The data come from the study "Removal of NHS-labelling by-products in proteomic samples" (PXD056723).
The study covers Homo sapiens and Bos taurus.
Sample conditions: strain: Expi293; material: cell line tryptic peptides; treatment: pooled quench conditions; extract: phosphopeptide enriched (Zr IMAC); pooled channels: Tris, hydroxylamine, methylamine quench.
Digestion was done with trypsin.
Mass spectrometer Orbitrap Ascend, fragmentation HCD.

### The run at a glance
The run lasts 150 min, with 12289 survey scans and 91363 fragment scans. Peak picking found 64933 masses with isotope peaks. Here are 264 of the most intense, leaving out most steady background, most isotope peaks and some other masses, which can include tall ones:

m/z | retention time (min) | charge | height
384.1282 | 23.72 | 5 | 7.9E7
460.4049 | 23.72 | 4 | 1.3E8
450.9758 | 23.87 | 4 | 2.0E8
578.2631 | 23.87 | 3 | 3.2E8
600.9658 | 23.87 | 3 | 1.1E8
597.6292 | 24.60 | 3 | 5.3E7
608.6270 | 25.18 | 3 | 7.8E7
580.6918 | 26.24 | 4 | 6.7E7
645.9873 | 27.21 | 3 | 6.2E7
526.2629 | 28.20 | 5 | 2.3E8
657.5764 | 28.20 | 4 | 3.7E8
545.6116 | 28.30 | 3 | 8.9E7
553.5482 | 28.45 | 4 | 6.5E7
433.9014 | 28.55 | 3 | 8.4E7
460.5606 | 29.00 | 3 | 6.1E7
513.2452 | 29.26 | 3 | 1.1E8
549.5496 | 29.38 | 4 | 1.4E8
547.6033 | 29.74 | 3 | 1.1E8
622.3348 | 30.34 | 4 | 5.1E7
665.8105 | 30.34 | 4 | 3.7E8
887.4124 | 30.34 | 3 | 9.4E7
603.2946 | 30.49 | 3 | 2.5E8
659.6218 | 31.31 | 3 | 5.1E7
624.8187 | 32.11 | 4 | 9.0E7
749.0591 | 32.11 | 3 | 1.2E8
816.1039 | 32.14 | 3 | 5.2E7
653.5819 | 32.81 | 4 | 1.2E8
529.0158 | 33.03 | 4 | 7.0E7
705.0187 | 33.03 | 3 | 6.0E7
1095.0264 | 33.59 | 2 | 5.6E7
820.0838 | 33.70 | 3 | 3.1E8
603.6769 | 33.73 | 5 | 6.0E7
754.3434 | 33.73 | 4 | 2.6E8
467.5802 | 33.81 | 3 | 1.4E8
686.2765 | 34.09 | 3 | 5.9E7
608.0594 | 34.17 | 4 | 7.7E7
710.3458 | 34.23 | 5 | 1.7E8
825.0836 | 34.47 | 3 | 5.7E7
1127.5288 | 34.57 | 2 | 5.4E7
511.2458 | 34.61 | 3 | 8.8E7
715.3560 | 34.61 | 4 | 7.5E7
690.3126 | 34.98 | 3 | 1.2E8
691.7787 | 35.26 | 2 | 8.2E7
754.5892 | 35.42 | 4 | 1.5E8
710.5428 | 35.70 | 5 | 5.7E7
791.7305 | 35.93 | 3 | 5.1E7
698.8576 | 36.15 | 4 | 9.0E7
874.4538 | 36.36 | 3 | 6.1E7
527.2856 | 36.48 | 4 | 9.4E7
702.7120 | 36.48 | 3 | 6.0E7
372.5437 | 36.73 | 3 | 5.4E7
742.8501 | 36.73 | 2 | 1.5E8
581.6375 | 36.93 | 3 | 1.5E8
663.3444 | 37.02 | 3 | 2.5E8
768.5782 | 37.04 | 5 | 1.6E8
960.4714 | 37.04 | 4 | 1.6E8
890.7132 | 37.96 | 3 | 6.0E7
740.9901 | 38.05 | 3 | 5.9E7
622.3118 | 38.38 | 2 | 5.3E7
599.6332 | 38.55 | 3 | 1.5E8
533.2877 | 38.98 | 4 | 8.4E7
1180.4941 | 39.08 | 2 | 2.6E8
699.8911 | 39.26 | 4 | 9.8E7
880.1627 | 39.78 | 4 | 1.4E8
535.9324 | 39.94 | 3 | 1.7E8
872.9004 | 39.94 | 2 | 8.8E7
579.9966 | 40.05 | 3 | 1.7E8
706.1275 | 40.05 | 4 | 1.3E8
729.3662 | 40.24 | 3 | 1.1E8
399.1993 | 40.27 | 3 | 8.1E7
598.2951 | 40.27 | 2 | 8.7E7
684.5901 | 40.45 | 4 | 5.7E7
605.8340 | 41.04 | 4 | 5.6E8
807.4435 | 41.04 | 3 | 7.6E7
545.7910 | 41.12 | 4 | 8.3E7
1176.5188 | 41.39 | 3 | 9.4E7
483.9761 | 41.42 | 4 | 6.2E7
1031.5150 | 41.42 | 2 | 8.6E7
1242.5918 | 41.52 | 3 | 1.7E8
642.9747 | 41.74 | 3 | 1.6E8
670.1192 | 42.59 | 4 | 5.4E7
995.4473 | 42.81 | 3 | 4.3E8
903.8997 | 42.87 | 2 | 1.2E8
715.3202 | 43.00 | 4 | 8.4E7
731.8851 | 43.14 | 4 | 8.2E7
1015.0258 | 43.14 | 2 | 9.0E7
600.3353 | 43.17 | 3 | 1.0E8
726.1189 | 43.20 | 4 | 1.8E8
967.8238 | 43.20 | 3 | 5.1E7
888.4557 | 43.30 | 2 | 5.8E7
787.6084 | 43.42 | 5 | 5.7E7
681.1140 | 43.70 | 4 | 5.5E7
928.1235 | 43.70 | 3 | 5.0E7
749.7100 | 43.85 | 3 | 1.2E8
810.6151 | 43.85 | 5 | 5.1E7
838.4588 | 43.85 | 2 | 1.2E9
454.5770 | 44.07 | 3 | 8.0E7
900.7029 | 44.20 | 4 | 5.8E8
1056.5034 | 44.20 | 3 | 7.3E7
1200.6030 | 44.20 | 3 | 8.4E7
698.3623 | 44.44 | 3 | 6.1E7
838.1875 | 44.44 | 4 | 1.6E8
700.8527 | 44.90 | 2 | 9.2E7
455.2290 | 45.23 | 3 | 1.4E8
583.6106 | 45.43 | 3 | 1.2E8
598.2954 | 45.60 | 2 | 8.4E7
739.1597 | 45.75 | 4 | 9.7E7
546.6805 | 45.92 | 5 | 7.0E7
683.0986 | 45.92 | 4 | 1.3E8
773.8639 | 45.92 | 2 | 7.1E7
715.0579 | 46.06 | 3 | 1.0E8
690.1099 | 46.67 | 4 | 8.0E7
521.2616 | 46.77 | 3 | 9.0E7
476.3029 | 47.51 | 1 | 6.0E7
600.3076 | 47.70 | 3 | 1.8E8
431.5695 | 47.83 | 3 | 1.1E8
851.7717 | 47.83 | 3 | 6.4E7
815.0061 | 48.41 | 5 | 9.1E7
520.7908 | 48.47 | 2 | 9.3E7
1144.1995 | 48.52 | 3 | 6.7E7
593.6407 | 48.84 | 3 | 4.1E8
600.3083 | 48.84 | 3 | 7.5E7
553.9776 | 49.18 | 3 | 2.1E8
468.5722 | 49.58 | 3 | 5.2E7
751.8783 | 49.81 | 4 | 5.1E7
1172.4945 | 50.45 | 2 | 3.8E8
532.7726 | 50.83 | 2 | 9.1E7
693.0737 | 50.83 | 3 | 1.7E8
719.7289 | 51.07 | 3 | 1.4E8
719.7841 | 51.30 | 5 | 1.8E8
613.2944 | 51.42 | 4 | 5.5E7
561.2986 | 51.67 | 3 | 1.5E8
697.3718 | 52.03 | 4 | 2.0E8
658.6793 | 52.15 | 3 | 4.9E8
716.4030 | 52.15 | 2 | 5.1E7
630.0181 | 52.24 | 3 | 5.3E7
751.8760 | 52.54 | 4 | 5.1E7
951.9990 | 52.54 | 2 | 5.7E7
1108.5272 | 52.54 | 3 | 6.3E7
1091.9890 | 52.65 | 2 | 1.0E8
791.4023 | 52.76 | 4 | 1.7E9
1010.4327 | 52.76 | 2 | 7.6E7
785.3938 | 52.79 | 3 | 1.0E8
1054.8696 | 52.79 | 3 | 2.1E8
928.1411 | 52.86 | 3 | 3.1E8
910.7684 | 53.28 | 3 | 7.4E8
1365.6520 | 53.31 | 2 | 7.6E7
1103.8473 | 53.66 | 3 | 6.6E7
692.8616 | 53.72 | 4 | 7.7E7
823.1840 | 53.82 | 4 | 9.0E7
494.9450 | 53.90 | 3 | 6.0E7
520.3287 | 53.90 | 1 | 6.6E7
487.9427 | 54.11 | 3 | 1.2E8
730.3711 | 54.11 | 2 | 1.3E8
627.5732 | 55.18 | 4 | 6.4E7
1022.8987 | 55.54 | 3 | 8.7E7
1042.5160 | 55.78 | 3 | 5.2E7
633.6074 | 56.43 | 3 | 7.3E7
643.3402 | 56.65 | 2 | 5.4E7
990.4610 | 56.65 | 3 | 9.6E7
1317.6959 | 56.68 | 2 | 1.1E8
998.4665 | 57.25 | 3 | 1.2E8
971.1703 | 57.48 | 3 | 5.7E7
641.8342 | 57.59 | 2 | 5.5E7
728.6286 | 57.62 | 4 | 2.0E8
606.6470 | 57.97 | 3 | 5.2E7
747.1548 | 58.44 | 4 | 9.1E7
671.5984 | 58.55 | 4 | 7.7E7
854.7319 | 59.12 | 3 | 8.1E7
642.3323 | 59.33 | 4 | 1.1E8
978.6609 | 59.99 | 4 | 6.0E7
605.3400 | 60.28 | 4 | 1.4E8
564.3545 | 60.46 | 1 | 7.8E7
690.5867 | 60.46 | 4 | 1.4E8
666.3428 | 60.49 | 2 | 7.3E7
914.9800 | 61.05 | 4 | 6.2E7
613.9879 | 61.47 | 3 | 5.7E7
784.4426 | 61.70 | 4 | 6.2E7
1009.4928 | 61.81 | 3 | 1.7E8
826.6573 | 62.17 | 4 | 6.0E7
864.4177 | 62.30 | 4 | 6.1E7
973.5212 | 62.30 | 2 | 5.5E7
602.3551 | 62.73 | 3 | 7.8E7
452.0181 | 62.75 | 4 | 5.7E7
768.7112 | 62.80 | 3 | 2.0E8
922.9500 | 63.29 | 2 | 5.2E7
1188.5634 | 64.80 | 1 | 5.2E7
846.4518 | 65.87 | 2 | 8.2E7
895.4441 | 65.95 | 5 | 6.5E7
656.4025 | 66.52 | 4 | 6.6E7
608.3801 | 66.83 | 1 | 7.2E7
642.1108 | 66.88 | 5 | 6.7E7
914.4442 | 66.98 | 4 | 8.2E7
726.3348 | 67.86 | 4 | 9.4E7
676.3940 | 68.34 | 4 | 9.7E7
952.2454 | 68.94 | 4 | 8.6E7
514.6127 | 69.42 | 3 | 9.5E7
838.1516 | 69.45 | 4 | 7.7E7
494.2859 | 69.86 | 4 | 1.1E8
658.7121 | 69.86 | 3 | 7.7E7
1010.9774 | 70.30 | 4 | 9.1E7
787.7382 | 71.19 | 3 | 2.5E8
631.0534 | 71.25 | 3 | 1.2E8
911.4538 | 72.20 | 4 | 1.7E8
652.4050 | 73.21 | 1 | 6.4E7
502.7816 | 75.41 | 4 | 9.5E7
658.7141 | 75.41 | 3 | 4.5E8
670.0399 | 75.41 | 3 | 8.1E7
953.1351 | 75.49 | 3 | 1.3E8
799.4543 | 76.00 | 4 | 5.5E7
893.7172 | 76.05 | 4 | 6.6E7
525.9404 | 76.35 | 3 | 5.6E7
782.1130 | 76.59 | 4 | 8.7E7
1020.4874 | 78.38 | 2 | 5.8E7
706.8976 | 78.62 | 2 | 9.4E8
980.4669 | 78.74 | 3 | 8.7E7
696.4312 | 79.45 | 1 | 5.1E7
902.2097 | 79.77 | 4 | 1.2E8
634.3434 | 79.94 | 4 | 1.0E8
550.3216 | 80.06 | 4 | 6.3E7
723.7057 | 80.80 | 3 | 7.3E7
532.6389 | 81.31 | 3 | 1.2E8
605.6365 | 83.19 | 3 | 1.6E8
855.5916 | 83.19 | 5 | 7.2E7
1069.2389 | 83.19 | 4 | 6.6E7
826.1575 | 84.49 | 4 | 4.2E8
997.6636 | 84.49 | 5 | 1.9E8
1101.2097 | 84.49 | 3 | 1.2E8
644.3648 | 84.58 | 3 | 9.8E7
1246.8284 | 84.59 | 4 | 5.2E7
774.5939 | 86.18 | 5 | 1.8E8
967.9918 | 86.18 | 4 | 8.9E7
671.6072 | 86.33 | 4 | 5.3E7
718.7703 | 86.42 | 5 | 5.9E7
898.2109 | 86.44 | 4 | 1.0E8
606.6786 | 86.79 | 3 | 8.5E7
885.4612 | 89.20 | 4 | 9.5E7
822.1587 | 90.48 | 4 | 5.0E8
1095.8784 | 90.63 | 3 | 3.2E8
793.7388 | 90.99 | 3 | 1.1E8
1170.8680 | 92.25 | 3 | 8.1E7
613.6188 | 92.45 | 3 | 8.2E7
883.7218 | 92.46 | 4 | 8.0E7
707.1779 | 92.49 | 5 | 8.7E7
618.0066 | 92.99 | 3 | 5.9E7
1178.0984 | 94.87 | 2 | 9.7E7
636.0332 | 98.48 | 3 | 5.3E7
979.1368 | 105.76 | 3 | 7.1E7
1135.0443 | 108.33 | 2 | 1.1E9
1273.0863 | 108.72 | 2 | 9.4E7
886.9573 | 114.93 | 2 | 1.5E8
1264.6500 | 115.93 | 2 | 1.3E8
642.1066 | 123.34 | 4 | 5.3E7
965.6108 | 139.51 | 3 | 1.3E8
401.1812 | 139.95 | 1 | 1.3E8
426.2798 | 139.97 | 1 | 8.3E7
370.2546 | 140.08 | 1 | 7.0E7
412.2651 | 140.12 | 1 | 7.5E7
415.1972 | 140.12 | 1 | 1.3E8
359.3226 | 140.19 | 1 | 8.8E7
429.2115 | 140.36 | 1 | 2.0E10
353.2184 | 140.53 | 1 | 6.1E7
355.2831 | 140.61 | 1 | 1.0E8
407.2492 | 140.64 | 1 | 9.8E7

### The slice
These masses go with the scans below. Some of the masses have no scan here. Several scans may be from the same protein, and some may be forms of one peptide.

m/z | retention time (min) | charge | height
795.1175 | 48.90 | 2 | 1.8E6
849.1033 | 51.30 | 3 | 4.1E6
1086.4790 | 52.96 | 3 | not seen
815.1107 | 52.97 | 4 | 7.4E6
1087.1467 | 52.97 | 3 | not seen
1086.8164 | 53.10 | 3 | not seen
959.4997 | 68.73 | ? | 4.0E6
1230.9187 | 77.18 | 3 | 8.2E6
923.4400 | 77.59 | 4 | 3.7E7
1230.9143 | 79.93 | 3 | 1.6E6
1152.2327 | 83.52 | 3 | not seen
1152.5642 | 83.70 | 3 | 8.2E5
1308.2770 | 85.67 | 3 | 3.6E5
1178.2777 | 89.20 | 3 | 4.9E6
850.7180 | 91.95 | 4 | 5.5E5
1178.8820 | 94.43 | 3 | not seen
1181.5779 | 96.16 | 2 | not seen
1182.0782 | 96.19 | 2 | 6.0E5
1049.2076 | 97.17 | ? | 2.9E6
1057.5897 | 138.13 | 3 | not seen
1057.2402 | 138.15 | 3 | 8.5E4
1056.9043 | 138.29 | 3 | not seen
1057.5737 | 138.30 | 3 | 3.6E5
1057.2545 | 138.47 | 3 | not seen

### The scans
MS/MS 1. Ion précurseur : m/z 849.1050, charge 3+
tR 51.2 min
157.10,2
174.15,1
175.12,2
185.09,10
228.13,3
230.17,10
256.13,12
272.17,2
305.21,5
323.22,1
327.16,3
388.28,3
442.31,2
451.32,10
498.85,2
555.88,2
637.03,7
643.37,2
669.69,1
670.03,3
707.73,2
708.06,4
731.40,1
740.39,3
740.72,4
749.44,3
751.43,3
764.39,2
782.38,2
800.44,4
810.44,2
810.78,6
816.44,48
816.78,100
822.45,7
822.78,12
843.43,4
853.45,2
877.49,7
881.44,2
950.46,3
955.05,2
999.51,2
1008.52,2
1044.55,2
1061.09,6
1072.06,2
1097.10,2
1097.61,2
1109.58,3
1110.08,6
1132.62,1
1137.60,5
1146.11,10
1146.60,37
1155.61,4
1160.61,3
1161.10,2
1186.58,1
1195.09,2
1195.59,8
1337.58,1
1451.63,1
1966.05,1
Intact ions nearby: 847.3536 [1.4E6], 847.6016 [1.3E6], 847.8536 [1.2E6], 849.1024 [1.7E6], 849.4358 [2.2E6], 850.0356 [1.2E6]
Candidate: [+42.0106]-AAAAPDSRVS[+79.9663]EEENLK[+304.2071]K[+304.2071]
P(correct): 98%
Protein: RRP15-like protein (RRP15, Q9Y3B9)
Interpreted peaks:
| m/z | ion |
|---|---|
| 451.32 | y1 |
| 442.31 | y2 2+ |
| 498.85 | y3 2+ |
| 555.88 | y4 2+ |
| 749.44 | y7 2+ |
| 1110.08 | y13 2+ |
| 185.09 | b2 |
| 256.13 | b3 |
| 327.16 | b4 |
| 782.38 | b8 |
| 881.44 | b9 |
| 955.05 | y11-H3PO4 2+ |
| 1061.09 | y13-H3PO4 2+ |
| 950.46 | b10-H3PO4 |
| 1337.58 | b13-H3PO4 |
| 1451.63 | b14-H3PO4 |
| 157.10 | a2 |
| 228.13 | a3 |
| 853.45 | a9 |
| 816.44 | prec-H3PO4 3+ |
| 843.43 | prec-NH3 3+ |
| 305.21 | cleaved tag |
| 816.78 | prec-H3PO4 3+ isotope |

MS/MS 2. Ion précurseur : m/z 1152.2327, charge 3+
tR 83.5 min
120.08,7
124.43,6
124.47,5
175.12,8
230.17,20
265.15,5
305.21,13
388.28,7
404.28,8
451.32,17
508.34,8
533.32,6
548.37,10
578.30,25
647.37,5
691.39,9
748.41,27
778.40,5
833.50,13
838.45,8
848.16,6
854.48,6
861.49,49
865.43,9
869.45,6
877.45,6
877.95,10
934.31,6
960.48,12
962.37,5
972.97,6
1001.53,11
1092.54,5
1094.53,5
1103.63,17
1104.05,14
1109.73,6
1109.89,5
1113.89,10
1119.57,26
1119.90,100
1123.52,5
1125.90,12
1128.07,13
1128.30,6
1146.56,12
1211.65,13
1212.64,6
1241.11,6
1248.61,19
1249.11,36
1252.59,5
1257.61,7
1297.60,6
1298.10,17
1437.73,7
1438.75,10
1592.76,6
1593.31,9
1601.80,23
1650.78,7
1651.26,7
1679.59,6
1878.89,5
Candidate: [+304.2071]-TGDLGIPPNPEDRSPS[+79.9663]PEPIYNSEGK[+304.2071]
P(correct): 85%
Competing matches: [+304.2071]-TGDLGIPPNPEDRS[+79.9663]PSPEPIYNSEGK[+304.2071] (10%)
Protein: Splicing factor 1 (SF1, Q15637)
Interpreted peaks for the leading candidate:
| m/z | ion |
|---|---|
| 451.32 | y1 |
| 508.34 | y2 |
| 838.45 | y5 |
| 1001.53 | y6 |
| 1211.65 | y8 |
| 1437.73 | y10 |
| 972.97 | y14 2+ |
| 1297.60 | y20 2+ |
| 578.30 | b3 |
| 691.39 | b4 |
| 748.41 | b5 |
| 861.49 | b6 |
| 877.45 | b14 2+ |
| 1094.53 | y17-H3PO4 2+ |
| 1248.61 | y20-H3PO4 2+ |
| 960.48 | b16-H3PO4 2+ |
| 833.50 | a6 |
| 1119.57 | prec-H3PO4 3+ |
| 1146.56 | prec-NH3 3+ |
| 305.21 | cleaved tag |
| 877.95 | b14 2+ isotope |
| 1119.90 | prec-H3PO4 3+ isotope |
| 1249.11 | y20-H3PO4 2+ isotope |
| 1298.10 | y20 2+ isotope |

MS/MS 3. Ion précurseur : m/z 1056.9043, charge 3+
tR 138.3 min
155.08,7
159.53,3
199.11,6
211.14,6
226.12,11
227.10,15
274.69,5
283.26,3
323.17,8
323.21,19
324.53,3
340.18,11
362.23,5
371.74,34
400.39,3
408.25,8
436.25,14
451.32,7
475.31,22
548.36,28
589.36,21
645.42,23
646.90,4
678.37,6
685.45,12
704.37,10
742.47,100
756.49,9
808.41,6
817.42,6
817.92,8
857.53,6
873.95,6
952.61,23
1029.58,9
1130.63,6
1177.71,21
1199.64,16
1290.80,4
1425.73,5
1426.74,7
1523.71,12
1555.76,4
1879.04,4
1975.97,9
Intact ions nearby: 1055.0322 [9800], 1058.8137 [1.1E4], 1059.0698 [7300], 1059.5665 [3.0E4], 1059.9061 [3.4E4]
Candidate: [+304.2071]-GIPLATGDTS[+79.9663]LEPELLPGAPLPPPK[+304.2071]
P(correct): 95%
Protein: Eukaryotic translation initiation factor 3 subunit G (EIF3G, Q3ZC12, Bos taurus)
Interpreted peaks:
| m/z | ion |
|---|---|
| 451.32 | y1 |
| 548.36 | y2 |
| 274.69 | y2 2+ |
| 645.42 | y3 |
| 323.21 | y3 2+ |
| 742.47 | y4 |
| 371.74 | y4 2+ |
| 952.61 | y6 |
| 1177.71 | y9 |
| 589.36 | y9 2+ |
| 1290.80 | y10 |
| 362.23 | b1 |
| 475.31 | b2 |
| 685.45 | b4 |
| 756.49 | b5 |
| 857.53 | b6 |
| 1029.58 | b8 |
| 1130.63 | b9 |
| 1199.64 | b10-H3PO4 |
| 155.08 | internal PG |
| 199.11 | internal EP-CO |
| 211.14 | internal IP |
| 226.12 | internal PGA |
| 227.10 | internal EP |
| 323.17 | internal PGAP |
| 340.18 | internal LEP |
| 436.25 | internal PGAPL |

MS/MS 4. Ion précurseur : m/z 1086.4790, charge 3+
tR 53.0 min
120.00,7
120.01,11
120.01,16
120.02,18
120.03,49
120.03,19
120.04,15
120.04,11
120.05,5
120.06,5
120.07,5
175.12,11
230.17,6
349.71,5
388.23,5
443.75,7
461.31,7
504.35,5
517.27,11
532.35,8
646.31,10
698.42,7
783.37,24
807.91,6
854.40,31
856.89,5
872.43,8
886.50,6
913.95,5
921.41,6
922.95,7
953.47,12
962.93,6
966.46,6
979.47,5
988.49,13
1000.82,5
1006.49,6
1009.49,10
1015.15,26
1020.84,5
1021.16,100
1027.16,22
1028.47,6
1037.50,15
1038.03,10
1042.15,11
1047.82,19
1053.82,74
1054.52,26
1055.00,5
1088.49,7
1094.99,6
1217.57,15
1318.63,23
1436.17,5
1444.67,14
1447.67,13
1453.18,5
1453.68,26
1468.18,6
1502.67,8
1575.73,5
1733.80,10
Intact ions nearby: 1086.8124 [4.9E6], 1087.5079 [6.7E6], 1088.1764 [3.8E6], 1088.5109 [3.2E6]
Candidate: [+304.2071]-RAPS[+79.9663]TSPS[+79.9663]FEGTQETYTVAHEENVR
P(correct): 60%
Competing matches: [+304.2071]-RAPSTS[+79.9663]PS[+79.9663]FEGTQETYTVAHEENVR (20%); [+304.2071]-RAPS[+79.9663]TSPSFEGT[+79.9663]QETYTVAHEENVR (10%)
Protein: MAPK regulated corepressor interacting protein 2 (MCRIP2, Q9BUT9)
Interpreted peaks for the leading candidate:
| m/z | ion |
|---|---|
| 175.12 | y1 |
| 388.23 | y3 |
| 517.27 | y4 |
| 646.31 | y5 |
| 783.37 | y6 |
| 854.40 | y7 |
| 953.47 | y8 |
| 1054.52 | y9 |
| 1217.57 | y10 |
| 1318.63 | y11 |
| 1447.67 | y12 |
| 1575.73 | y13 |
| 1733.80 | y15 |
| 461.31 | b1 |
| 532.35 | b2 |
| 1037.50 | y9-NH3 |
| 1088.49 | y19-H3PO4 2+ |
| 698.42 | b4-H3PO4 |
| 349.71 | b4-H3PO4 2+ |
| 886.50 | b6-H3PO4 |
| 966.46 | b6-H2O |
| 443.75 | b6-H3PO4 2+ |
| 856.89 | b13-H3PO4 2+ |
| 921.41 | b14-H3PO4 2+ |
| 504.35 | a2 |
| 1053.82 | prec-H3PO4 3+ |

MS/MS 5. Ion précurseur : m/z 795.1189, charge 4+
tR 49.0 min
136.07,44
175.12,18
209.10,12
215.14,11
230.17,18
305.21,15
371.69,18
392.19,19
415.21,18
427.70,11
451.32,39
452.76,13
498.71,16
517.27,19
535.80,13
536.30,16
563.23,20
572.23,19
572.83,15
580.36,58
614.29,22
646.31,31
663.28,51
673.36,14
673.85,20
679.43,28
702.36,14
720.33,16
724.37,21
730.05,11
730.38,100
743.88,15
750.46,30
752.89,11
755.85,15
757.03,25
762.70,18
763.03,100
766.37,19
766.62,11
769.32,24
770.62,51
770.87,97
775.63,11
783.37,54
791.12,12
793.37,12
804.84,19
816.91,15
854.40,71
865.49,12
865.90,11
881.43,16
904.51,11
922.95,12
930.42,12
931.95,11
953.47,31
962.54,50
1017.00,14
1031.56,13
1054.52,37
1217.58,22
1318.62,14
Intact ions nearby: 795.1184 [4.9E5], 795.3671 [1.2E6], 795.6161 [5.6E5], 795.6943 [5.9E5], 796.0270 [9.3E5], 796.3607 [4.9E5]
Candidate: [+304.2071]-RAPSTSPS[+79.9663]FEGTQETYTVAHEENVR
P(correct): 95%
Protein: MAPK regulated corepressor interacting protein 2 (MCRIP2, Q9BUT9)
Interpreted peaks:
| m/z | ion |
|---|---|
| 175.12 | y1 |
| 517.27 | y4 |
| 646.31 | y5 |
| 783.37 | y6 |
| 392.19 | y6 2+ |
| 854.40 | y7 |
| 427.70 | y7 2+ |
| 953.47 | y8 |
| 1054.52 | y9 |
| 1217.58 | y10 |
| 1318.62 | y11 |
| 904.51 | b6 |
| 452.76 | b6 2+ |
| 865.90 | b13 2+ |
| 930.42 | b14 2+ |
| 535.80 | b8-H3PO4 2+ |
| 673.85 | b10-H3PO4 2+ |
| 702.36 | b11-H3PO4 2+ |
| 752.89 | b12-H3PO4 2+ |
| 816.91 | b13-H3PO4 2+ |
| 881.43 | b14-H3PO4 2+ |
| 931.95 | b15-H3PO4 2+ |
| 770.62 | prec-H3PO4 4+ |
| 136.07 | immonium Y |
| 305.21 | cleaved tag |
| 536.30 | b8-H3PO4 2+ isotope |
| 770.87 | prec-H3PO4 4+ isotope |

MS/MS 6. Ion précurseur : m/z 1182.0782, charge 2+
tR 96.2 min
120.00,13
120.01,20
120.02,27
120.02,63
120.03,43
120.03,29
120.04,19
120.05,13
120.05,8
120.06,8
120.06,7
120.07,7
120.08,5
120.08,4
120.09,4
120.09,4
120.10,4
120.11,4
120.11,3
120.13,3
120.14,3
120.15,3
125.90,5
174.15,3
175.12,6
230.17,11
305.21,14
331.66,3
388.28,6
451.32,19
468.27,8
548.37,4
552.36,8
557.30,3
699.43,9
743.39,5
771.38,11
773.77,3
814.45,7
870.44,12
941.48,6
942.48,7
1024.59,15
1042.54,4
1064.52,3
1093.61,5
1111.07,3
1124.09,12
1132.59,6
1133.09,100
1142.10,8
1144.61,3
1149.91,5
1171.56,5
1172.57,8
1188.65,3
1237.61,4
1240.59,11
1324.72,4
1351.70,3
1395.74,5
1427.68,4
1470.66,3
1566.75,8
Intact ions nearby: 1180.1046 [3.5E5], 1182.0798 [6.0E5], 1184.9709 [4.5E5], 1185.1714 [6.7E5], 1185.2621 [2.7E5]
Candidate: [+304.2071]-YSSEVATES[+79.9663]PLDFTK[+304.2071] with an M+1 precursor
P(correct): 99%
Protein: Nucleolar complex protein 3 homolog (NOC3L, Q8WTT2)
Interpreted peaks:
| m/z | ion |
|---|---|
| 451.32 | y1 |
| 552.36 | y2 |
| 699.43 | y3 |
| 814.45 | y4 |
| 1024.59 | y6 |
| 468.27 | b1 |
| 771.38 | b4 |
| 870.44 | b5 |
| 941.48 | b6 |
| 1171.56 | b8 |
| 1093.61 | y7-H3PO4 |
| 1240.59 | b9-H3PO4 |
| 743.39 | a4 |
| 1132.59 | prec-H3PO4 2+ |
| 1172.57 | prec-H2O 2+ |
| 120.08 | immonium F |
| 305.21 | cleaved tag |
| 942.48 | b6 isotope |
| 1133.09 | prec-H3PO4 2+ isotope |

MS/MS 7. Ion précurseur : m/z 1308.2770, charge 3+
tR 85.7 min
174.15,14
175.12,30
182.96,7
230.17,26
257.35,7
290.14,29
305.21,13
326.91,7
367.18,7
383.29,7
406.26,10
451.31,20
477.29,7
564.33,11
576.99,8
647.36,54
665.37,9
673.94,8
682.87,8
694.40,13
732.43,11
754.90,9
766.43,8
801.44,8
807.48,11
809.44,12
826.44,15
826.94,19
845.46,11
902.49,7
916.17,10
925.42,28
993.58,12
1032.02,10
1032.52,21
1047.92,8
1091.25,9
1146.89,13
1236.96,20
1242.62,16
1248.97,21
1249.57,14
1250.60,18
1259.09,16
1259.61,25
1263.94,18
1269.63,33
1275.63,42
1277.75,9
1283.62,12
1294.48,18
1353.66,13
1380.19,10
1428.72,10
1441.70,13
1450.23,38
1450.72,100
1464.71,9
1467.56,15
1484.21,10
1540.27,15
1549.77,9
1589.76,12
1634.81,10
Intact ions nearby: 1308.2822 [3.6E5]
Candidate: no reliable match

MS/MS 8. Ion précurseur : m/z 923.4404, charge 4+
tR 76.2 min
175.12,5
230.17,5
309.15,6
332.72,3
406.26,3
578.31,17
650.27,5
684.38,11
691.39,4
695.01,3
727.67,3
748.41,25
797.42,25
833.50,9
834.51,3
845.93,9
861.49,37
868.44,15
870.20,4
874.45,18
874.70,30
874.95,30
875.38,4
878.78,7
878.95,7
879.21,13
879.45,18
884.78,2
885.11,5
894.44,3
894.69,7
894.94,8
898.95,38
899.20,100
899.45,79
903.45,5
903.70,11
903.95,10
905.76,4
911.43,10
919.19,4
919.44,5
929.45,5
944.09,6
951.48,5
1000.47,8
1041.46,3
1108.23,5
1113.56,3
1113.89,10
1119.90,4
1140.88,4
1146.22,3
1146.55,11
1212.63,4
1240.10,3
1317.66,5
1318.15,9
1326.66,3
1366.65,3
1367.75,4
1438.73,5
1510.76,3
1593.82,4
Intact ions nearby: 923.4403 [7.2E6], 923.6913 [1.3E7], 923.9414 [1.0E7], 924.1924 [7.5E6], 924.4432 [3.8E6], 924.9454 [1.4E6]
Compared with scan 2, this peptide measures about 236.06 Da heavier. Shared peaks include scan 2's b3, b4, b5 and b6.
Candidate: [+304.2071]-TGDLGIPPNPEDRS[+79.9663]PS[+79.9663]PEPIYNSEGK[+304.2071]R
P(correct): 90%
Protein: Splicing factor 1 (SF1, Q15637)
Interpreted peaks:
| m/z | ion |
|---|---|
| 175.12 | y1 |
| 332.72 | y3 2+ |
| 1367.75 | y9 |
| 684.38 | y9 2+ |
| 797.42 | y11 2+ |
| 929.45 | y13 2+ |
| 727.67 | y15 3+ |
| 944.09 | y21 3+ |
| 406.26 | b1 |
| 578.31 | b3 |
| 691.39 | b4 |
| 748.41 | b5 |
| 861.49 | b6 |
| 1510.76 | b12 |
| 1366.65 | y21-H3PO4 2+ |
| 868.44 | b14-H3PO4 2+ |
| 1000.47 | b16-H3PO4 2+ |
| 833.50 | a6 |
| 898.95 | prec-H3PO4 4+ |
| 919.19 | prec-NH3 4+ |
| 309.15 | internal PPN |
| 650.27 | internal PPNPED |
| 899.20 | prec-H3PO4 4+ isotope |
| 899.45 | prec-H3PO4 4+ 2nd isotope |
| 919.44 | prec-NH3 4+ isotope |

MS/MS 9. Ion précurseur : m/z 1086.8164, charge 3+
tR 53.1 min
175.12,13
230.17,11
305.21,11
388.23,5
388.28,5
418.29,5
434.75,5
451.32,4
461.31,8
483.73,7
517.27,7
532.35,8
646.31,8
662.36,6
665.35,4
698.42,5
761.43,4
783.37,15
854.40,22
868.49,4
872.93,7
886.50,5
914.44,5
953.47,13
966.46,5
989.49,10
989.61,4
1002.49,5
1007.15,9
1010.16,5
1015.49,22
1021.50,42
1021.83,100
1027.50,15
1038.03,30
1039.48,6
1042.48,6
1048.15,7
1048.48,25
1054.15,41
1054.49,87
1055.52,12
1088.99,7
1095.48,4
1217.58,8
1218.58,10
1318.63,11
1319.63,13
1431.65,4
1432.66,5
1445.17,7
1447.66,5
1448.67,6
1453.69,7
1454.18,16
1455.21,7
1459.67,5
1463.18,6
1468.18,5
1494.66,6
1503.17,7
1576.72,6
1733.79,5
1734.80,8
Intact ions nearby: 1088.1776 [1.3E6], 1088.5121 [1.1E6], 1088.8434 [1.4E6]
Candidate: [+304.2071]-RAPS[+79.9663]TS[+79.9663]PSFEGTQETYTVAHEENVR with an M+1 precursor
P(correct): 50%
Competing matches: [+304.2071]-RAPST[+79.9663]S[+79.9663]PSFEGTQETYTVAHEENVR with an M+1 precursor (15%); [+304.2071]-RAPSTS[+79.9663]PS[+79.9663]FEGTQETYTVAHEENVR with an M+1 precursor (10%); [+304.2071]-RAPS[+79.9663]TSPS[+79.9663]FEGTQETYTVAHEENVR with an M+1 precursor (10%)
Protein: MAPK regulated corepressor interacting protein 2 (MCRIP2, Q9BUT9)
Interpreted peaks for the leading candidate:
| m/z | ion |
|---|---|
| 175.12 | y1 |
| 388.23 | y3 |
| 517.27 | y4 |
| 646.31 | y5 |
| 783.37 | y6 |
| 854.40 | y7 |
| 953.47 | y8 |
| 1217.58 | y10 |
| 1318.63 | y11 |
| 1447.66 | y12 |
| 1733.79 | y15 |
| 461.31 | b1 |
| 532.35 | b2 |
| 1088.99 | y19-NH3 2+ |
| 698.42 | b4-H3PO4 |
| 966.46 | b6-H3PO4 |
| 483.73 | b6-H3PO4 2+ |
| 305.21 | cleaved tag |
| 1218.58 | y10 isotope |
| 1319.63 | y11 isotope |
| 1448.67 | y12 isotope |
| 1734.80 | y15 isotope |

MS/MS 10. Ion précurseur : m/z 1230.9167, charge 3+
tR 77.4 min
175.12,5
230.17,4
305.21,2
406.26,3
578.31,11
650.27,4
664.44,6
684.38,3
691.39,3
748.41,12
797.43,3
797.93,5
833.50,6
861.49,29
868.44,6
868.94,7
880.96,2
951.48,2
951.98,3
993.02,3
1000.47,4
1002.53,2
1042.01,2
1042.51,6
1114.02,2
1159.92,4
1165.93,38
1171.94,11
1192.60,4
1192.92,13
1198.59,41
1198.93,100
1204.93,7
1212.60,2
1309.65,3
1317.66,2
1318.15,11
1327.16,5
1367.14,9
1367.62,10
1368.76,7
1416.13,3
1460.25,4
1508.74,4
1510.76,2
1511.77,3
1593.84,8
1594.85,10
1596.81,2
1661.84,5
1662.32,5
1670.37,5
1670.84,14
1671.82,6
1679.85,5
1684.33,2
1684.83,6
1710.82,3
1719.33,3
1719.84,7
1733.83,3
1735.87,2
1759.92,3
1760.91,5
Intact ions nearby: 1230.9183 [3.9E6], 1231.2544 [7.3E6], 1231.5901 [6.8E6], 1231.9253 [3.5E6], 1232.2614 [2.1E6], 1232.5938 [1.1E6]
Same neutral mass as scan 8, in a different charge state. Shared peaks include that scan's b3, b4, b5, b6, b12, y1, y9 2+ and y11 2+.
Candidate: [+304.2071]-TGDLGIPPNPEDRS[+79.9663]PS[+79.9663]PEPIYNSEGK[+304.2071]R
P(correct): 99%
Protein: Splicing factor 1 (SF1, Q15637)
Interpreted peaks:
| m/z | ion |
|---|---|
| 175.12 | y1 |
| 664.44 | y3 |
| 684.38 | y9 2+ |
| 1593.84 | y11 |
| 797.43 | y11 2+ |
| 406.26 | b1 |
| 578.31 | b3 |
| 691.39 | b4 |
| 748.41 | b5 |
| 861.49 | b6 |
| 1510.76 | b12 |
| 1759.92 | y13-H3PO4 |
| 1042.01 | y15-H3PO4 2+ |
| 1735.87 | b14-H3PO4 |
| 868.44 | b14-H3PO4 2+ |
| 1000.47 | b16-H3PO4 2+ |
| 833.50 | a6 |
| 650.27 | internal PPNPED |
| 305.21 | cleaved tag |
| 797.93 | y11 2+ isotope |
| 868.94 | b14-H3PO4 2+ isotope |
| 1511.77 | b12 isotope |
| 1594.85 | y11 isotope |
| 1760.91 | y13-H3PO4 isotope |

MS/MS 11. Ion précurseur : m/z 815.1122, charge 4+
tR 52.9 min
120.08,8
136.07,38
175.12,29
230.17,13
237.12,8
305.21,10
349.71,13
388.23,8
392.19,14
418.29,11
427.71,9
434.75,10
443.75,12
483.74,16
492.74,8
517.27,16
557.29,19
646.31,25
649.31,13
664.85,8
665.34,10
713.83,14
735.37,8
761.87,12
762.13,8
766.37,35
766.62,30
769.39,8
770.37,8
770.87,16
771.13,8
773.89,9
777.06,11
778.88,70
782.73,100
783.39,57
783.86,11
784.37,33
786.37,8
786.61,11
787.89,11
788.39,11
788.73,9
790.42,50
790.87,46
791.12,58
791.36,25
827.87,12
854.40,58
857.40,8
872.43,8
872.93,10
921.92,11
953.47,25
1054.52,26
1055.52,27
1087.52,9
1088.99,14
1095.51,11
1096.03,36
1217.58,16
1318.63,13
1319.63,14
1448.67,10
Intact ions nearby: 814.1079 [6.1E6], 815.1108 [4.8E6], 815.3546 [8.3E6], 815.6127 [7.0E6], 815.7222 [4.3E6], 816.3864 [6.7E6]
Against scan 5, the neutral mass is about 79.97 Da heavier. Shared peaks include that scan's y5, y6 2+, y7, y7 2+, y8, y9, y10 and y11.
Candidate: [+304.2071]-RAPS[+79.9663]TS[+79.9663]PSFEGTQETYTVAHEENVR
P(correct): 60%
Competing matches: [+304.2071]-RAPS[+79.9663]TSPS[+79.9663]FEGTQETYTVAHEENVR (25%); [+304.2071]-RAPS[+79.9663]T[+79.9663]SPSFEGTQETYTVAHEENVR (5%)
Protein: MAPK regulated corepressor interacting protein 2 (MCRIP2, Q9BUT9)
Interpreted peaks for the leading candidate:
| m/z | ion |
|---|---|
| 175.12 | y1 |
| 388.23 | y3 |
| 517.27 | y4 |
| 646.31 | y5 |
| 392.19 | y6 2+ |
| 854.40 | y7 |
| 427.71 | y7 2+ |
| 953.47 | y8 |
| 1054.52 | y9 |
| 1217.58 | y10 |
| 1318.63 | y11 |
| 1088.99 | y19-NH3 2+ |
| 349.71 | b4-H3PO4 2+ |
| 483.74 | b6-H3PO4 2+ |
| 649.31 | b9-H3PO4 2+ |
| 713.83 | b10-H3PO4 2+ |
| 120.08 | immonium F |
| 136.07 | immonium Y |
| 305.21 | cleaved tag |
| 1055.52 | y9 isotope |
| 1319.63 | y11 isotope |

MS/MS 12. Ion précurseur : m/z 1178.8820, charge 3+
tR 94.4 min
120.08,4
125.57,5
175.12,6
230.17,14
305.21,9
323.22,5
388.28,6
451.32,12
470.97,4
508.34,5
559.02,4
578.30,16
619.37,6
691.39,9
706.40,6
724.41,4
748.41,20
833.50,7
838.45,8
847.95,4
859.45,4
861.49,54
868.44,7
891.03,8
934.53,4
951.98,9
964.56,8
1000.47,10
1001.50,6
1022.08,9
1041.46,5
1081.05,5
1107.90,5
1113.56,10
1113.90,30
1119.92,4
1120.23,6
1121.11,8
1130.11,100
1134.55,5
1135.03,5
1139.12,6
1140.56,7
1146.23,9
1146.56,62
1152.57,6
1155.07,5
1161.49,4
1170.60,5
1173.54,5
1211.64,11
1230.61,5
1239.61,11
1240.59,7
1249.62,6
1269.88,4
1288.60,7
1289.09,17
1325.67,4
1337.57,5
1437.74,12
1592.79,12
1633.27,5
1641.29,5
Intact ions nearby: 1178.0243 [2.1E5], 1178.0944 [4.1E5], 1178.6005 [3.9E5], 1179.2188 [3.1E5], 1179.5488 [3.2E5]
Against scan 2, the neutral mass is about 79.95 Da heavier. Shared peaks include scan 2's b4, b5, b6, y1, y2, y5, y8 and y10. Shifted by that mass, divided by the ion's charge: scan 2's y20 2+ to 1337.57.
Candidate: [+304.2071]-TGDLGIPPNPEDRS[+79.9663]PS[+79.9663]PEPIYNSEGK[+304.2071]
P(correct): 99%
Protein: Splicing factor 1 (SF1, Q15637)
Interpreted peaks:
| m/z | ion |
|---|---|
| 451.32 | y1 |
| 508.34 | y2 |
| 724.41 | y4 |
| 838.45 | y5 |
| 1001.50 | y6 |
| 1211.64 | y8 |
| 1437.74 | y10 |
| 1337.57 | y20 2+ |
| 578.30 | b3 |
| 691.39 | b4 |
| 748.41 | b5 |
| 861.49 | b6 |
| 619.37 | y3-H2O |
| 706.40 | y4-H2O |
| 1288.60 | y20-H3PO4 2+ |
| 868.44 | b14-H3PO4 2+ |
| 1000.47 | b16-H3PO4 2+ |
| 833.50 | a6 |
| 1146.23 | prec-H3PO4 3+ |
| 305.21 | cleaved tag |

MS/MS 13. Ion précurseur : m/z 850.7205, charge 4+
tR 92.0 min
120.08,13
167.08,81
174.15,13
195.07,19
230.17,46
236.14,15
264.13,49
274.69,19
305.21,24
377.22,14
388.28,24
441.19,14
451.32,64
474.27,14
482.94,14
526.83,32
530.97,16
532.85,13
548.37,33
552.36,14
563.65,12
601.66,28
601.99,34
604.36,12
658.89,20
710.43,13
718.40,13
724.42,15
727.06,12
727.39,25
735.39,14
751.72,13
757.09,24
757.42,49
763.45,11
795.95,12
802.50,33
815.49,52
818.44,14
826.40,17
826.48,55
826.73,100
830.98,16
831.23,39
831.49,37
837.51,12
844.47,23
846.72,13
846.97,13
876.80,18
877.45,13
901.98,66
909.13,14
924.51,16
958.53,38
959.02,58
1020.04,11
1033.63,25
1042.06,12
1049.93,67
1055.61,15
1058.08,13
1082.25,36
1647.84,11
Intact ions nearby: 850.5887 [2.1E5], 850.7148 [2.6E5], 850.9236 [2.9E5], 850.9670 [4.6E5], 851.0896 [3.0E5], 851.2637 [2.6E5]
Candidate: [+304.2071]-EVSK[+304.2071]PVGGAEGVEVPRS[+79.9663]PVLLC[+57.0215]K[+304.2071]
P(correct): 90%
Protein: Actin filament-associated protein 1-like 1 (AFAP1L1, Q8TED9)
Interpreted peaks:
| m/z | ion |
|---|---|
| 451.32 | y1 |
| 724.42 | y3 |
| 837.51 | y4 |
| 1033.63 | y6 |
| 727.39 | y9 2+ |
| 526.83 | b4 2+ |
| 924.51 | b13 2+ |
| 305.21 | cleaved tag |

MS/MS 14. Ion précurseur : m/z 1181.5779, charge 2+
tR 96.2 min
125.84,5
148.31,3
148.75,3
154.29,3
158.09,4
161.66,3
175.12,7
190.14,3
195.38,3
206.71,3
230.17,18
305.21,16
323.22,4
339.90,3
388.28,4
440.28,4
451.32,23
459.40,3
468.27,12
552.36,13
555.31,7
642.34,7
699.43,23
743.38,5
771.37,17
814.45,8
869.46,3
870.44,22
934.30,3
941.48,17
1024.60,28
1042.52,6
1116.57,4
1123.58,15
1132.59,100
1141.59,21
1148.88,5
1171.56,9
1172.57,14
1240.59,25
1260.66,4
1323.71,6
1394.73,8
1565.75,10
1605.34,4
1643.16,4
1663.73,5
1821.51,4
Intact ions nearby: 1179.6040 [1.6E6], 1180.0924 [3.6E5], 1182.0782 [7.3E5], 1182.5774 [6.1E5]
Candidate: [+304.2071]-YSSEVATES[+79.9663]PLDFTK[+304.2071]
P(correct): 99%
Protein: Nucleolar complex protein 3 homolog (NOC3L, Q8WTT2)
Interpreted peaks:
| m/z | ion |
|---|---|
| 451.32 | y1 |
| 552.36 | y2 |
| 699.43 | y3 |
| 814.45 | y4 |
| 1024.60 | y6 |
| 468.27 | b1 |
| 555.31 | b2 |
| 642.34 | b3 |
| 771.37 | b4 |
| 870.44 | b5 |
| 941.48 | b6 |
| 1042.52 | b7 |
| 1171.56 | b8 |
| 1663.73 | b12 |
| 1323.71 | y9-H3PO4 |
| 1394.73 | y10-H3PO4 |
| 1240.59 | b9-H3PO4 |
| 1565.75 | b12-H3PO4 |
| 440.28 | a1 |
| 743.38 | a4 |
| 1132.59 | prec-H3PO4 2+ |
| 1172.57 | prec-H2O 2+ |
| 305.21 | cleaved tag |

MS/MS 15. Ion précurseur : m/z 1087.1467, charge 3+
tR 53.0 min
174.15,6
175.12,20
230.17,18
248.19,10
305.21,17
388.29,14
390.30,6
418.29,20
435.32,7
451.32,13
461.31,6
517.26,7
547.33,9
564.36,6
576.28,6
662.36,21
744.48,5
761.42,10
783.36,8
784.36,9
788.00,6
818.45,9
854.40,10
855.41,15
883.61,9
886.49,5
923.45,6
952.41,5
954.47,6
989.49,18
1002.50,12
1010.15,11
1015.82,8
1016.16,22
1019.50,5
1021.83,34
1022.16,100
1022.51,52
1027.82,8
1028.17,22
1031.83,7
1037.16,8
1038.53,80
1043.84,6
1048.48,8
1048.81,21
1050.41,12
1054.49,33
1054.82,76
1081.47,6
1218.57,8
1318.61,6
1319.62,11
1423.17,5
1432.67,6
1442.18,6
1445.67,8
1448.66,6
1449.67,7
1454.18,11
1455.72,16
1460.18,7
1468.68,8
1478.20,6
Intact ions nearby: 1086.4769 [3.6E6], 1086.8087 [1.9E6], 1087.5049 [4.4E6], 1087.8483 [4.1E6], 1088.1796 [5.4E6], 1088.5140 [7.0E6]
Candidate: [+304.2071]-RAPSTS[+79.9663]PS[+79.9663]FEGTQETYTVAHEENVR with an M+2 precursor
P(correct): 35%
Competing matches: [+304.2071]-RAPS[+79.9663]TSPS[+79.9663]FEGTQETYTVAHEENVR with an M+2 precursor (15%); [+304.2071]-RAPSTS[+79.9663]PSFEGT[+79.9663]QETYTVAHEENVR with an M+2 precursor (10%); [+304.2071]-RAPST[+79.9663]SPS[+79.9663]FEGTQETYTVAHEENVR with an M+2 precursor (5%)
Protein: MAPK regulated corepressor interacting protein 2 (MCRIP2, Q9BUT9), if the peptide is right
Interpreted peaks for the leading candidate:
| m/z | ion |
|---|---|
| 175.12 | y1 |
| 517.26 | y4 |
| 783.36 | y6 |
| 854.40 | y7 |
| 1318.61 | y11 |
| 461.31 | b1 |
| 886.49 | b6-H3PO4 |
| 305.21 | cleaved tag |
| 784.36 | y6 isotope |
| 855.41 | y7 isotope |
| 1319.62 | y11 isotope |

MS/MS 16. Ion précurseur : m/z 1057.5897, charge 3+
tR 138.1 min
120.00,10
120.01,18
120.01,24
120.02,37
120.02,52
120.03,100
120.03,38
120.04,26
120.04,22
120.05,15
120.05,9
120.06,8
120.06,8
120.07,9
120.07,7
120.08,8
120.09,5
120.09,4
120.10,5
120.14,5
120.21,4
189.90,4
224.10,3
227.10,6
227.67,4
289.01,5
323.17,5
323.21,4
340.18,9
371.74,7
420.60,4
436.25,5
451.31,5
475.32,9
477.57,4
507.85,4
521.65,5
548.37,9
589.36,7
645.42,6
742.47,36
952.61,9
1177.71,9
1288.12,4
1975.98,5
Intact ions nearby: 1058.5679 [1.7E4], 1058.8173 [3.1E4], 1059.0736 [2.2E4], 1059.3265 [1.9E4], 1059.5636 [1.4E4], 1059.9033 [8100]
Candidate: [+304.2071]-GIPLAT[+79.9663]GDTSLEPELLPGAPLPPPK[+304.2071] with an M+2 precursor
P(correct): 30%
Competing matches: [+304.2071]-GIPLATGDTS[+79.9663]LEPELLPGAPLPPPK[+304.2071] with an M+2 precursor (25%); [+304.2071]-GIPLATGDT[+79.9663]SLEPELLPGAPLPPPK[+304.2071] with an M+2 precursor (25%)
Protein: Eukaryotic translation initiation factor 3 subunit G (EIF3G, Q3ZC12, Bos taurus), if the peptide is right
Interpreted peaks for the leading candidate:
| m/z | ion |
|---|---|
| 451.31 | y1 |
| 548.37 | y2 |
| 645.42 | y3 |
| 323.21 | y3 2+ |
| 742.47 | y4 |
| 371.74 | y4 2+ |
| 952.61 | y6 |
| 1177.71 | y9 |
| 589.36 | y9 2+ |
| 475.32 | b2 |

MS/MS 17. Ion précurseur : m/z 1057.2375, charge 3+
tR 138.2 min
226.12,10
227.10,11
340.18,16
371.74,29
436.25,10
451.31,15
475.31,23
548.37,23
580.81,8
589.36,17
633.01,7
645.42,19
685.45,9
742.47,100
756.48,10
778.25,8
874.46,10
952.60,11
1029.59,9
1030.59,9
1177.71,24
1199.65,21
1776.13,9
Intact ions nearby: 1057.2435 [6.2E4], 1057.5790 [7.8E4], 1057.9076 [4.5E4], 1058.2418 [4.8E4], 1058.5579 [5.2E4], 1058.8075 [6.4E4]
Candidate: [+304.2071]-GIPLATGDTS[+79.9663]LEPELLPGAPLPPPK[+304.2071] with an M+1 precursor
P(correct): 60%
Competing matches: [+304.2071]-GIPLATGDT[+79.9663]SLEPELLPGAPLPPPK[+304.2071] with an M+1 precursor (20%); [+304.2071]-GIPLAT[+79.9663]GDTSLEPELLPGAPLPPPK[+304.2071] with an M+1 precursor (5%)
Protein: Eukaryotic translation initiation factor 3 subunit G (EIF3G, Q3ZC12, Bos taurus)
Interpreted peaks for the leading candidate:
| m/z | ion |
|---|---|
| 451.31 | y1 |
| 548.37 | y2 |
| 645.42 | y3 |
| 742.47 | y4 |
| 371.74 | y4 2+ |
| 952.60 | y6 |
| 1177.71 | y9 |
| 589.36 | y9 2+ |
| 475.31 | b2 |
| 685.45 | b4 |
| 756.48 | b5 |
| 1199.65 | b10-H3PO4 |
| 226.12 | internal PGA |
| 227.10 | internal EP |
| 340.18 | internal LEP |
| 436.25 | internal PGAPL |

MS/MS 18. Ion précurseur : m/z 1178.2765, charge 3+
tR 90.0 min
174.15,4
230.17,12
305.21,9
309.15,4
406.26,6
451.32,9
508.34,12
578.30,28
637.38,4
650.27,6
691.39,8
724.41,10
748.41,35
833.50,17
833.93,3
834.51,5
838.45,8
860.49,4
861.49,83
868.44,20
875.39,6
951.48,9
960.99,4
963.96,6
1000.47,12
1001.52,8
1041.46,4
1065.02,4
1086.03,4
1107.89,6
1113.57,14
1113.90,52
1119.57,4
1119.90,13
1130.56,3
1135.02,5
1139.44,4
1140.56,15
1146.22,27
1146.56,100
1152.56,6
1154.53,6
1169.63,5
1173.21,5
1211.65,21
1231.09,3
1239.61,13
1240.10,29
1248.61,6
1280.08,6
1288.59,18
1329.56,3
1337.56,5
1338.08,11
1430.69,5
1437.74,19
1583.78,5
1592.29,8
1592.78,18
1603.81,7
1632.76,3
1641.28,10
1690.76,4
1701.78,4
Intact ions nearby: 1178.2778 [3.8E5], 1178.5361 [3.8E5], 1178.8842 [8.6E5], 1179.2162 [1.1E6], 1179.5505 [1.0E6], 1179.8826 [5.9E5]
Candidate: [+304.2071]-TGDLGIPPNPEDRSPSPEPIYNSEGK[+304.2071]R with an M+2 precursor
P(correct): 85%
Protein: Splicing factor 1 (SF1, Q15637)
Interpreted peaks:
| m/z | ion |
|---|---|
| 406.26 | b1 |
| 578.30 | b3 |
| 691.39 | b4 |
| 748.41 | b5 |
| 861.49 | b6 |
| 1169.63 | b9 |
| 833.93 | b13 2+ |
| 868.44 | b14-H2O 2+ |
| 833.50 | a6 |
| 309.15 | internal PPN |
| 650.27 | internal PPNPED |
| 305.21 | cleaved tag |

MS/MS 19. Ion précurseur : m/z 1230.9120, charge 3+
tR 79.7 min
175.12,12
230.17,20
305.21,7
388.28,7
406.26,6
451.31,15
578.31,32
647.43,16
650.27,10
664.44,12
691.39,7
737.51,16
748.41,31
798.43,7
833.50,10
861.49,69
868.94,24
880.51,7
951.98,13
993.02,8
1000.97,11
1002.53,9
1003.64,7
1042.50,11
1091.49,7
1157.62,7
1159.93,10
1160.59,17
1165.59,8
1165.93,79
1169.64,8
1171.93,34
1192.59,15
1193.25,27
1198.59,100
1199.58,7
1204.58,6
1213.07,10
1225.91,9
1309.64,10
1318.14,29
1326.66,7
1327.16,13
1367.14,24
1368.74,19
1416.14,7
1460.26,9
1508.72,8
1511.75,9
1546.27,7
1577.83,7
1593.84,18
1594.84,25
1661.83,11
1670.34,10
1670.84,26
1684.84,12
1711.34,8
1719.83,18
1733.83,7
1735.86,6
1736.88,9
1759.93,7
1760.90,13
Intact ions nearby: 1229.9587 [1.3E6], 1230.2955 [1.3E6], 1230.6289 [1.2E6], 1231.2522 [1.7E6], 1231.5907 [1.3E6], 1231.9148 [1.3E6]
Same precursor as scan 10, but 2 min later. The peaks in common include that scan's b1, b3, b4, b5, b6, y1, y3 and y11.
Candidate: [+304.2071]-TGDLGIPPNPEDRS[+79.9663]PS[+79.9663]PEPIYNSEGK[+304.2071]R
P(correct): 99%
Protein: Splicing factor 1 (SF1, Q15637)
Interpreted peaks:
| m/z | ion |
|---|---|
| 175.12 | y1 |
| 664.44 | y3 |
| 880.51 | y5 |
| 1157.62 | y7 |
| 1593.84 | y11 |
| 406.26 | b1 |
| 578.31 | b3 |
| 691.39 | b4 |
| 748.41 | b5 |
| 861.49 | b6 |
| 1169.64 | b9 |
| 1759.93 | y13-H3PO4 |
| 1735.86 | b14-H3PO4 |
| 833.50 | a6 |
| 650.27 | internal PPNPED |
| 305.21 | cleaved tag |
| 1594.84 | y11 isotope |
| 1736.88 | b14-H3PO4 isotope |

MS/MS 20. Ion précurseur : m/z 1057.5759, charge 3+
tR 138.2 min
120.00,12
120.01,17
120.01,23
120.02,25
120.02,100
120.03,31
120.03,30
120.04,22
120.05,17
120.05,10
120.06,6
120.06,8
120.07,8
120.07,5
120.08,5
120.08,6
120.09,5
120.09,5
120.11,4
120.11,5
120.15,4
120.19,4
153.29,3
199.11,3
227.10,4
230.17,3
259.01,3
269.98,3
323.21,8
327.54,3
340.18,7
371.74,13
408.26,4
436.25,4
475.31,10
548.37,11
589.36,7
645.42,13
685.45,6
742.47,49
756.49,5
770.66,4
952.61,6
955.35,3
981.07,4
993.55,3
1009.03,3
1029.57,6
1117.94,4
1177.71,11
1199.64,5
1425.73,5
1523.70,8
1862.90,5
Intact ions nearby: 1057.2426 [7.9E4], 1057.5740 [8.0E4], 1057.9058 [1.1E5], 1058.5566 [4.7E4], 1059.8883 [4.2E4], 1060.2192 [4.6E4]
Candidate: [+304.2071]-GIPLATGDTS[+79.9663]LEPELLPGAPLPPPK[+304.2071] with an M+2 precursor
P(correct): 60%
Competing matches: [+304.2071]-GIPLATGDT[+79.9663]SLEPELLPGAPLPPPK[+304.2071] with an M+2 precursor (30%)
Protein: Eukaryotic translation initiation factor 3 subunit G (EIF3G, Q3ZC12, Bos taurus)
Interpreted peaks for the leading candidate:
| m/z | ion |
|---|---|
| 548.37 | y2 |
| 645.42 | y3 |
| 323.21 | y3 2+ |
| 742.47 | y4 |
| 371.74 | y4 2+ |
| 952.61 | y6 |
| 1177.71 | y9 |
| 589.36 | y9 2+ |
| 475.31 | b2 |
| 685.45 | b4 |
| 756.49 | b5 |
| 1029.57 | b8 |
| 1199.64 | b10-H3PO4 |
| 340.18 | internal LEP |
| 436.25 | internal PGAPL |

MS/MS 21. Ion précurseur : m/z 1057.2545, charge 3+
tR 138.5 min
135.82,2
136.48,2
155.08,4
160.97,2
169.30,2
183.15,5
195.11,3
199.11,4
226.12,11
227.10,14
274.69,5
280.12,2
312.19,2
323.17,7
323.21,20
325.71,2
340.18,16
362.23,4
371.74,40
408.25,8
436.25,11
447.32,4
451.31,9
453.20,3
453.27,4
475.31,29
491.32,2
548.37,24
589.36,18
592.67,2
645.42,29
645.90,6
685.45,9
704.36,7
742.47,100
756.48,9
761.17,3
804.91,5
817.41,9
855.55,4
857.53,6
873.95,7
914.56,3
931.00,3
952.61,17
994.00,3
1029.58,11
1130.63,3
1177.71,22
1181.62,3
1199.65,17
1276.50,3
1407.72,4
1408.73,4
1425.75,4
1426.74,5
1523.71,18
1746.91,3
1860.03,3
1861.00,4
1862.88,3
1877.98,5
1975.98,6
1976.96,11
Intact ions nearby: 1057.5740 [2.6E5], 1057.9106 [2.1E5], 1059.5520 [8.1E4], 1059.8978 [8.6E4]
Candidate: [+304.2071]-GIPLATGDTS[+79.9663]LEPELLPGAPLPPPK[+304.2071] with an M+1 precursor
P(correct): 95%
Protein: Eukaryotic translation initiation factor 3 subunit G (EIF3G, Q3ZC12, Bos taurus)
Interpreted peaks:
| m/z | ion |
|---|---|
| 451.31 | y1 |
| 548.37 | y2 |
| 274.69 | y2 2+ |
| 645.42 | y3 |
| 323.21 | y3 2+ |
| 742.47 | y4 |
| 371.74 | y4 2+ |
| 855.55 | y5 |
| 952.61 | y6 |
| 1177.71 | y9 |
| 589.36 | y9 2+ |
| 645.90 | y10 2+ |
| 362.23 | b1 |
| 475.31 | b2 |
| 685.45 | b4 |
| 756.48 | b5 |
| 857.53 | b6 |
| 1029.58 | b8 |
| 1130.63 | b9 |
| 1199.65 | b10-H3PO4 |
| 447.32 | a2 |
| 155.08 | internal PG |
| 195.11 | internal PP |
| 199.11 | internal EP-CO |
| 226.12 | internal PGA |
| 227.10 | internal EP |
| 323.17 | internal PGAP |
| 340.18 | internal LEP |
| 436.25 | internal PGAPL |
| 453.27 | internal PELL |

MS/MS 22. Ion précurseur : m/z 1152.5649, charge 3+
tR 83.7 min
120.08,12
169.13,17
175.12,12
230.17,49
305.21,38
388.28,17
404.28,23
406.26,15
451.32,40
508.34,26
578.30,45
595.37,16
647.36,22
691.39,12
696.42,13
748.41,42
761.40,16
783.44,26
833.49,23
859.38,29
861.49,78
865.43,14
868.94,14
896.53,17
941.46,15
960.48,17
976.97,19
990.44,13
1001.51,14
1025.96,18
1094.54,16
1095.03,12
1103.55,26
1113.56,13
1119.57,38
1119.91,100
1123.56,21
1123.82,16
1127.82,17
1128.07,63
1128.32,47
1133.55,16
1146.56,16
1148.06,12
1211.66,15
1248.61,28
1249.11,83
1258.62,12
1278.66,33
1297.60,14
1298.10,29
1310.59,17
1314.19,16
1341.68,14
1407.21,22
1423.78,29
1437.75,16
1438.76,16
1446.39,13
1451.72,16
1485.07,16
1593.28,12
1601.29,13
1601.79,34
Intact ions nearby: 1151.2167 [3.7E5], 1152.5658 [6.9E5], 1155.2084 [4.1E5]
Candidate: [+304.2071]-TGDLGIPPNPEDRSPS[+79.9663]PEPIYNSEGK[+304.2071] with an M+1 precursor
P(correct): 55%
Competing matches: [+304.2071]-TGDLGIPPNPEDRS[+79.9663]PSPEPIYNSEGK[+304.2071] with an M+1 precursor (35%)
Protein: Splicing factor 1 (SF1, Q15637)
Interpreted peaks for the leading candidate:
| m/z | ion |
|---|---|
| 451.32 | y1 |
| 508.34 | y2 |
| 1001.51 | y6 |
| 1211.66 | y8 |
| 1297.60 | y20 2+ |
| 406.26 | b1 |
| 578.30 | b3 |
| 691.39 | b4 |
| 748.41 | b5 |
| 861.49 | b6 |
| 1094.54 | y17-H3PO4 2+ |
| 1248.61 | y20-H3PO4 2+ |
| 868.94 | b14-NH3 2+ |
| 960.48 | b16-H3PO4 2+ |
| 833.49 | a6 |
| 1119.57 | prec-H3PO4 3+ |
| 1146.56 | prec-NH3 3+ |
| 305.21 | cleaved tag |
| 1119.91 | prec-H3PO4 3+ isotope |
| 1249.11 | y20-H3PO4 2+ isotope |
| 1298.10 | y20 2+ isotope |

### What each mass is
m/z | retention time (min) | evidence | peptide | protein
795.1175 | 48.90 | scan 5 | [+304.2071]-RAPSTSPS[+79.9663]FEGTQETYTVAHEENVR | MCRIP2
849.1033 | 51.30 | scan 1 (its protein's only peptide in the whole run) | [+42.0106]-AAAAPDSRVS[+79.9663]EEENLK[+304.2071]K[+304.2071] | RRP15 (rests on one peptide)
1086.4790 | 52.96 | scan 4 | [+304.2071]-RAPS[+79.9663]TSPS[+79.9663]FEGTQETYTVAHEENVR (site uncertain) | MCRIP2
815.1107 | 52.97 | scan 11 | [+304.2071]-RAPS[+79.9663]TS[+79.9663]PSFEGTQETYTVAHEENVR (site uncertain) | MCRIP2
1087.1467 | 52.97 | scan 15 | [+304.2071]-RAPSTS[+79.9663]PS[+79.9663]FEGTQETYTVAHEENVR with an M+2 precursor (only a guess) | MCRIP2, if the peptide is right
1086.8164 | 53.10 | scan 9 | [+304.2071]-RAPS[+79.9663]TS[+79.9663]PSFEGTQETYTVAHEENVR with an M+1 precursor (site uncertain) | MCRIP2
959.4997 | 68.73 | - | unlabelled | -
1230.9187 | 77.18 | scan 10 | [+304.2071]-TGDLGIPPNPEDRS[+79.9663]PS[+79.9663]PEPIYNSEGK[+304.2071]R | SF1
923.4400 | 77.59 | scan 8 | [+304.2071]-TGDLGIPPNPEDRS[+79.9663]PS[+79.9663]PEPIYNSEGK[+304.2071]R | SF1
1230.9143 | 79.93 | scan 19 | [+304.2071]-TGDLGIPPNPEDRS[+79.9663]PS[+79.9663]PEPIYNSEGK[+304.2071]R | SF1
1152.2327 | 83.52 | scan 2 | [+304.2071]-TGDLGIPPNPEDRSPS[+79.9663]PEPIYNSEGK[+304.2071] (site uncertain) | SF1
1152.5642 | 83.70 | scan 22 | [+304.2071]-TGDLGIPPNPEDRSPS[+79.9663]PEPIYNSEGK[+304.2071] with an M+1 precursor (site uncertain) | SF1
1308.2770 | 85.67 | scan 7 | unlabelled | -
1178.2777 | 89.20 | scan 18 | [+304.2071]-TGDLGIPPNPEDRSPSPEPIYNSEGK[+304.2071]R with an M+2 precursor | SF1
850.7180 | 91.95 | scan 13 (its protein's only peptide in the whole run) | [+304.2071]-EVSK[+304.2071]PVGGAEGVEVPRS[+79.9663]PVLLC[+57.0215]K[+304.2071] | AFAP1L1 (rests on one peptide)
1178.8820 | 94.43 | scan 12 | [+304.2071]-TGDLGIPPNPEDRS[+79.9663]PS[+79.9663]PEPIYNSEGK[+304.2071] | SF1
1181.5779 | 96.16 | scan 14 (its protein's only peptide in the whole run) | [+304.2071]-YSSEVATES[+79.9663]PLDFTK[+304.2071] | NOC3L (rests on one peptide)
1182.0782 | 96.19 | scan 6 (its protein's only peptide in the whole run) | [+304.2071]-YSSEVATES[+79.9663]PLDFTK[+304.2071] with an M+1 precursor | NOC3L (rests on one peptide)
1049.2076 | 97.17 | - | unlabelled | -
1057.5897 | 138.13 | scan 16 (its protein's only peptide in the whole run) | [+304.2071]-GIPLAT[+79.9663]GDTSLEPELLPGAPLPPPK[+304.2071] with an M+2 precursor (only a guess) | EIF3G, if the peptide is right (rests on one peptide)
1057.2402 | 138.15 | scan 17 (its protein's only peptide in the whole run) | [+304.2071]-GIPLATGDTS[+79.9663]LEPELLPGAPLPPPK[+304.2071] with an M+1 precursor (site uncertain) | EIF3G (rests on one peptide)
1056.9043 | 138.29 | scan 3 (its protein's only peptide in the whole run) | [+304.2071]-GIPLATGDTS[+79.9663]LEPELLPGAPLPPPK[+304.2071] | EIF3G (rests on one peptide)
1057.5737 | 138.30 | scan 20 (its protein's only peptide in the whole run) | [+304.2071]-GIPLATGDTS[+79.9663]LEPELLPGAPLPPPK[+304.2071] with an M+2 precursor (site uncertain) | EIF3G (rests on one peptide)
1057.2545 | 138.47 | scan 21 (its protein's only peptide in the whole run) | [+304.2071]-GIPLATGDTS[+79.9663]LEPELLPGAPLPPPK[+304.2071] with an M+1 precursor | EIF3G (rests on one peptide)

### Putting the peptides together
- Scans 2, 8, 10, 12, 18, 19 and 22: 2 peptides of Splicing factor 1 (SF1, Q15637). These scans cover residues 67-93 of its 639 residues.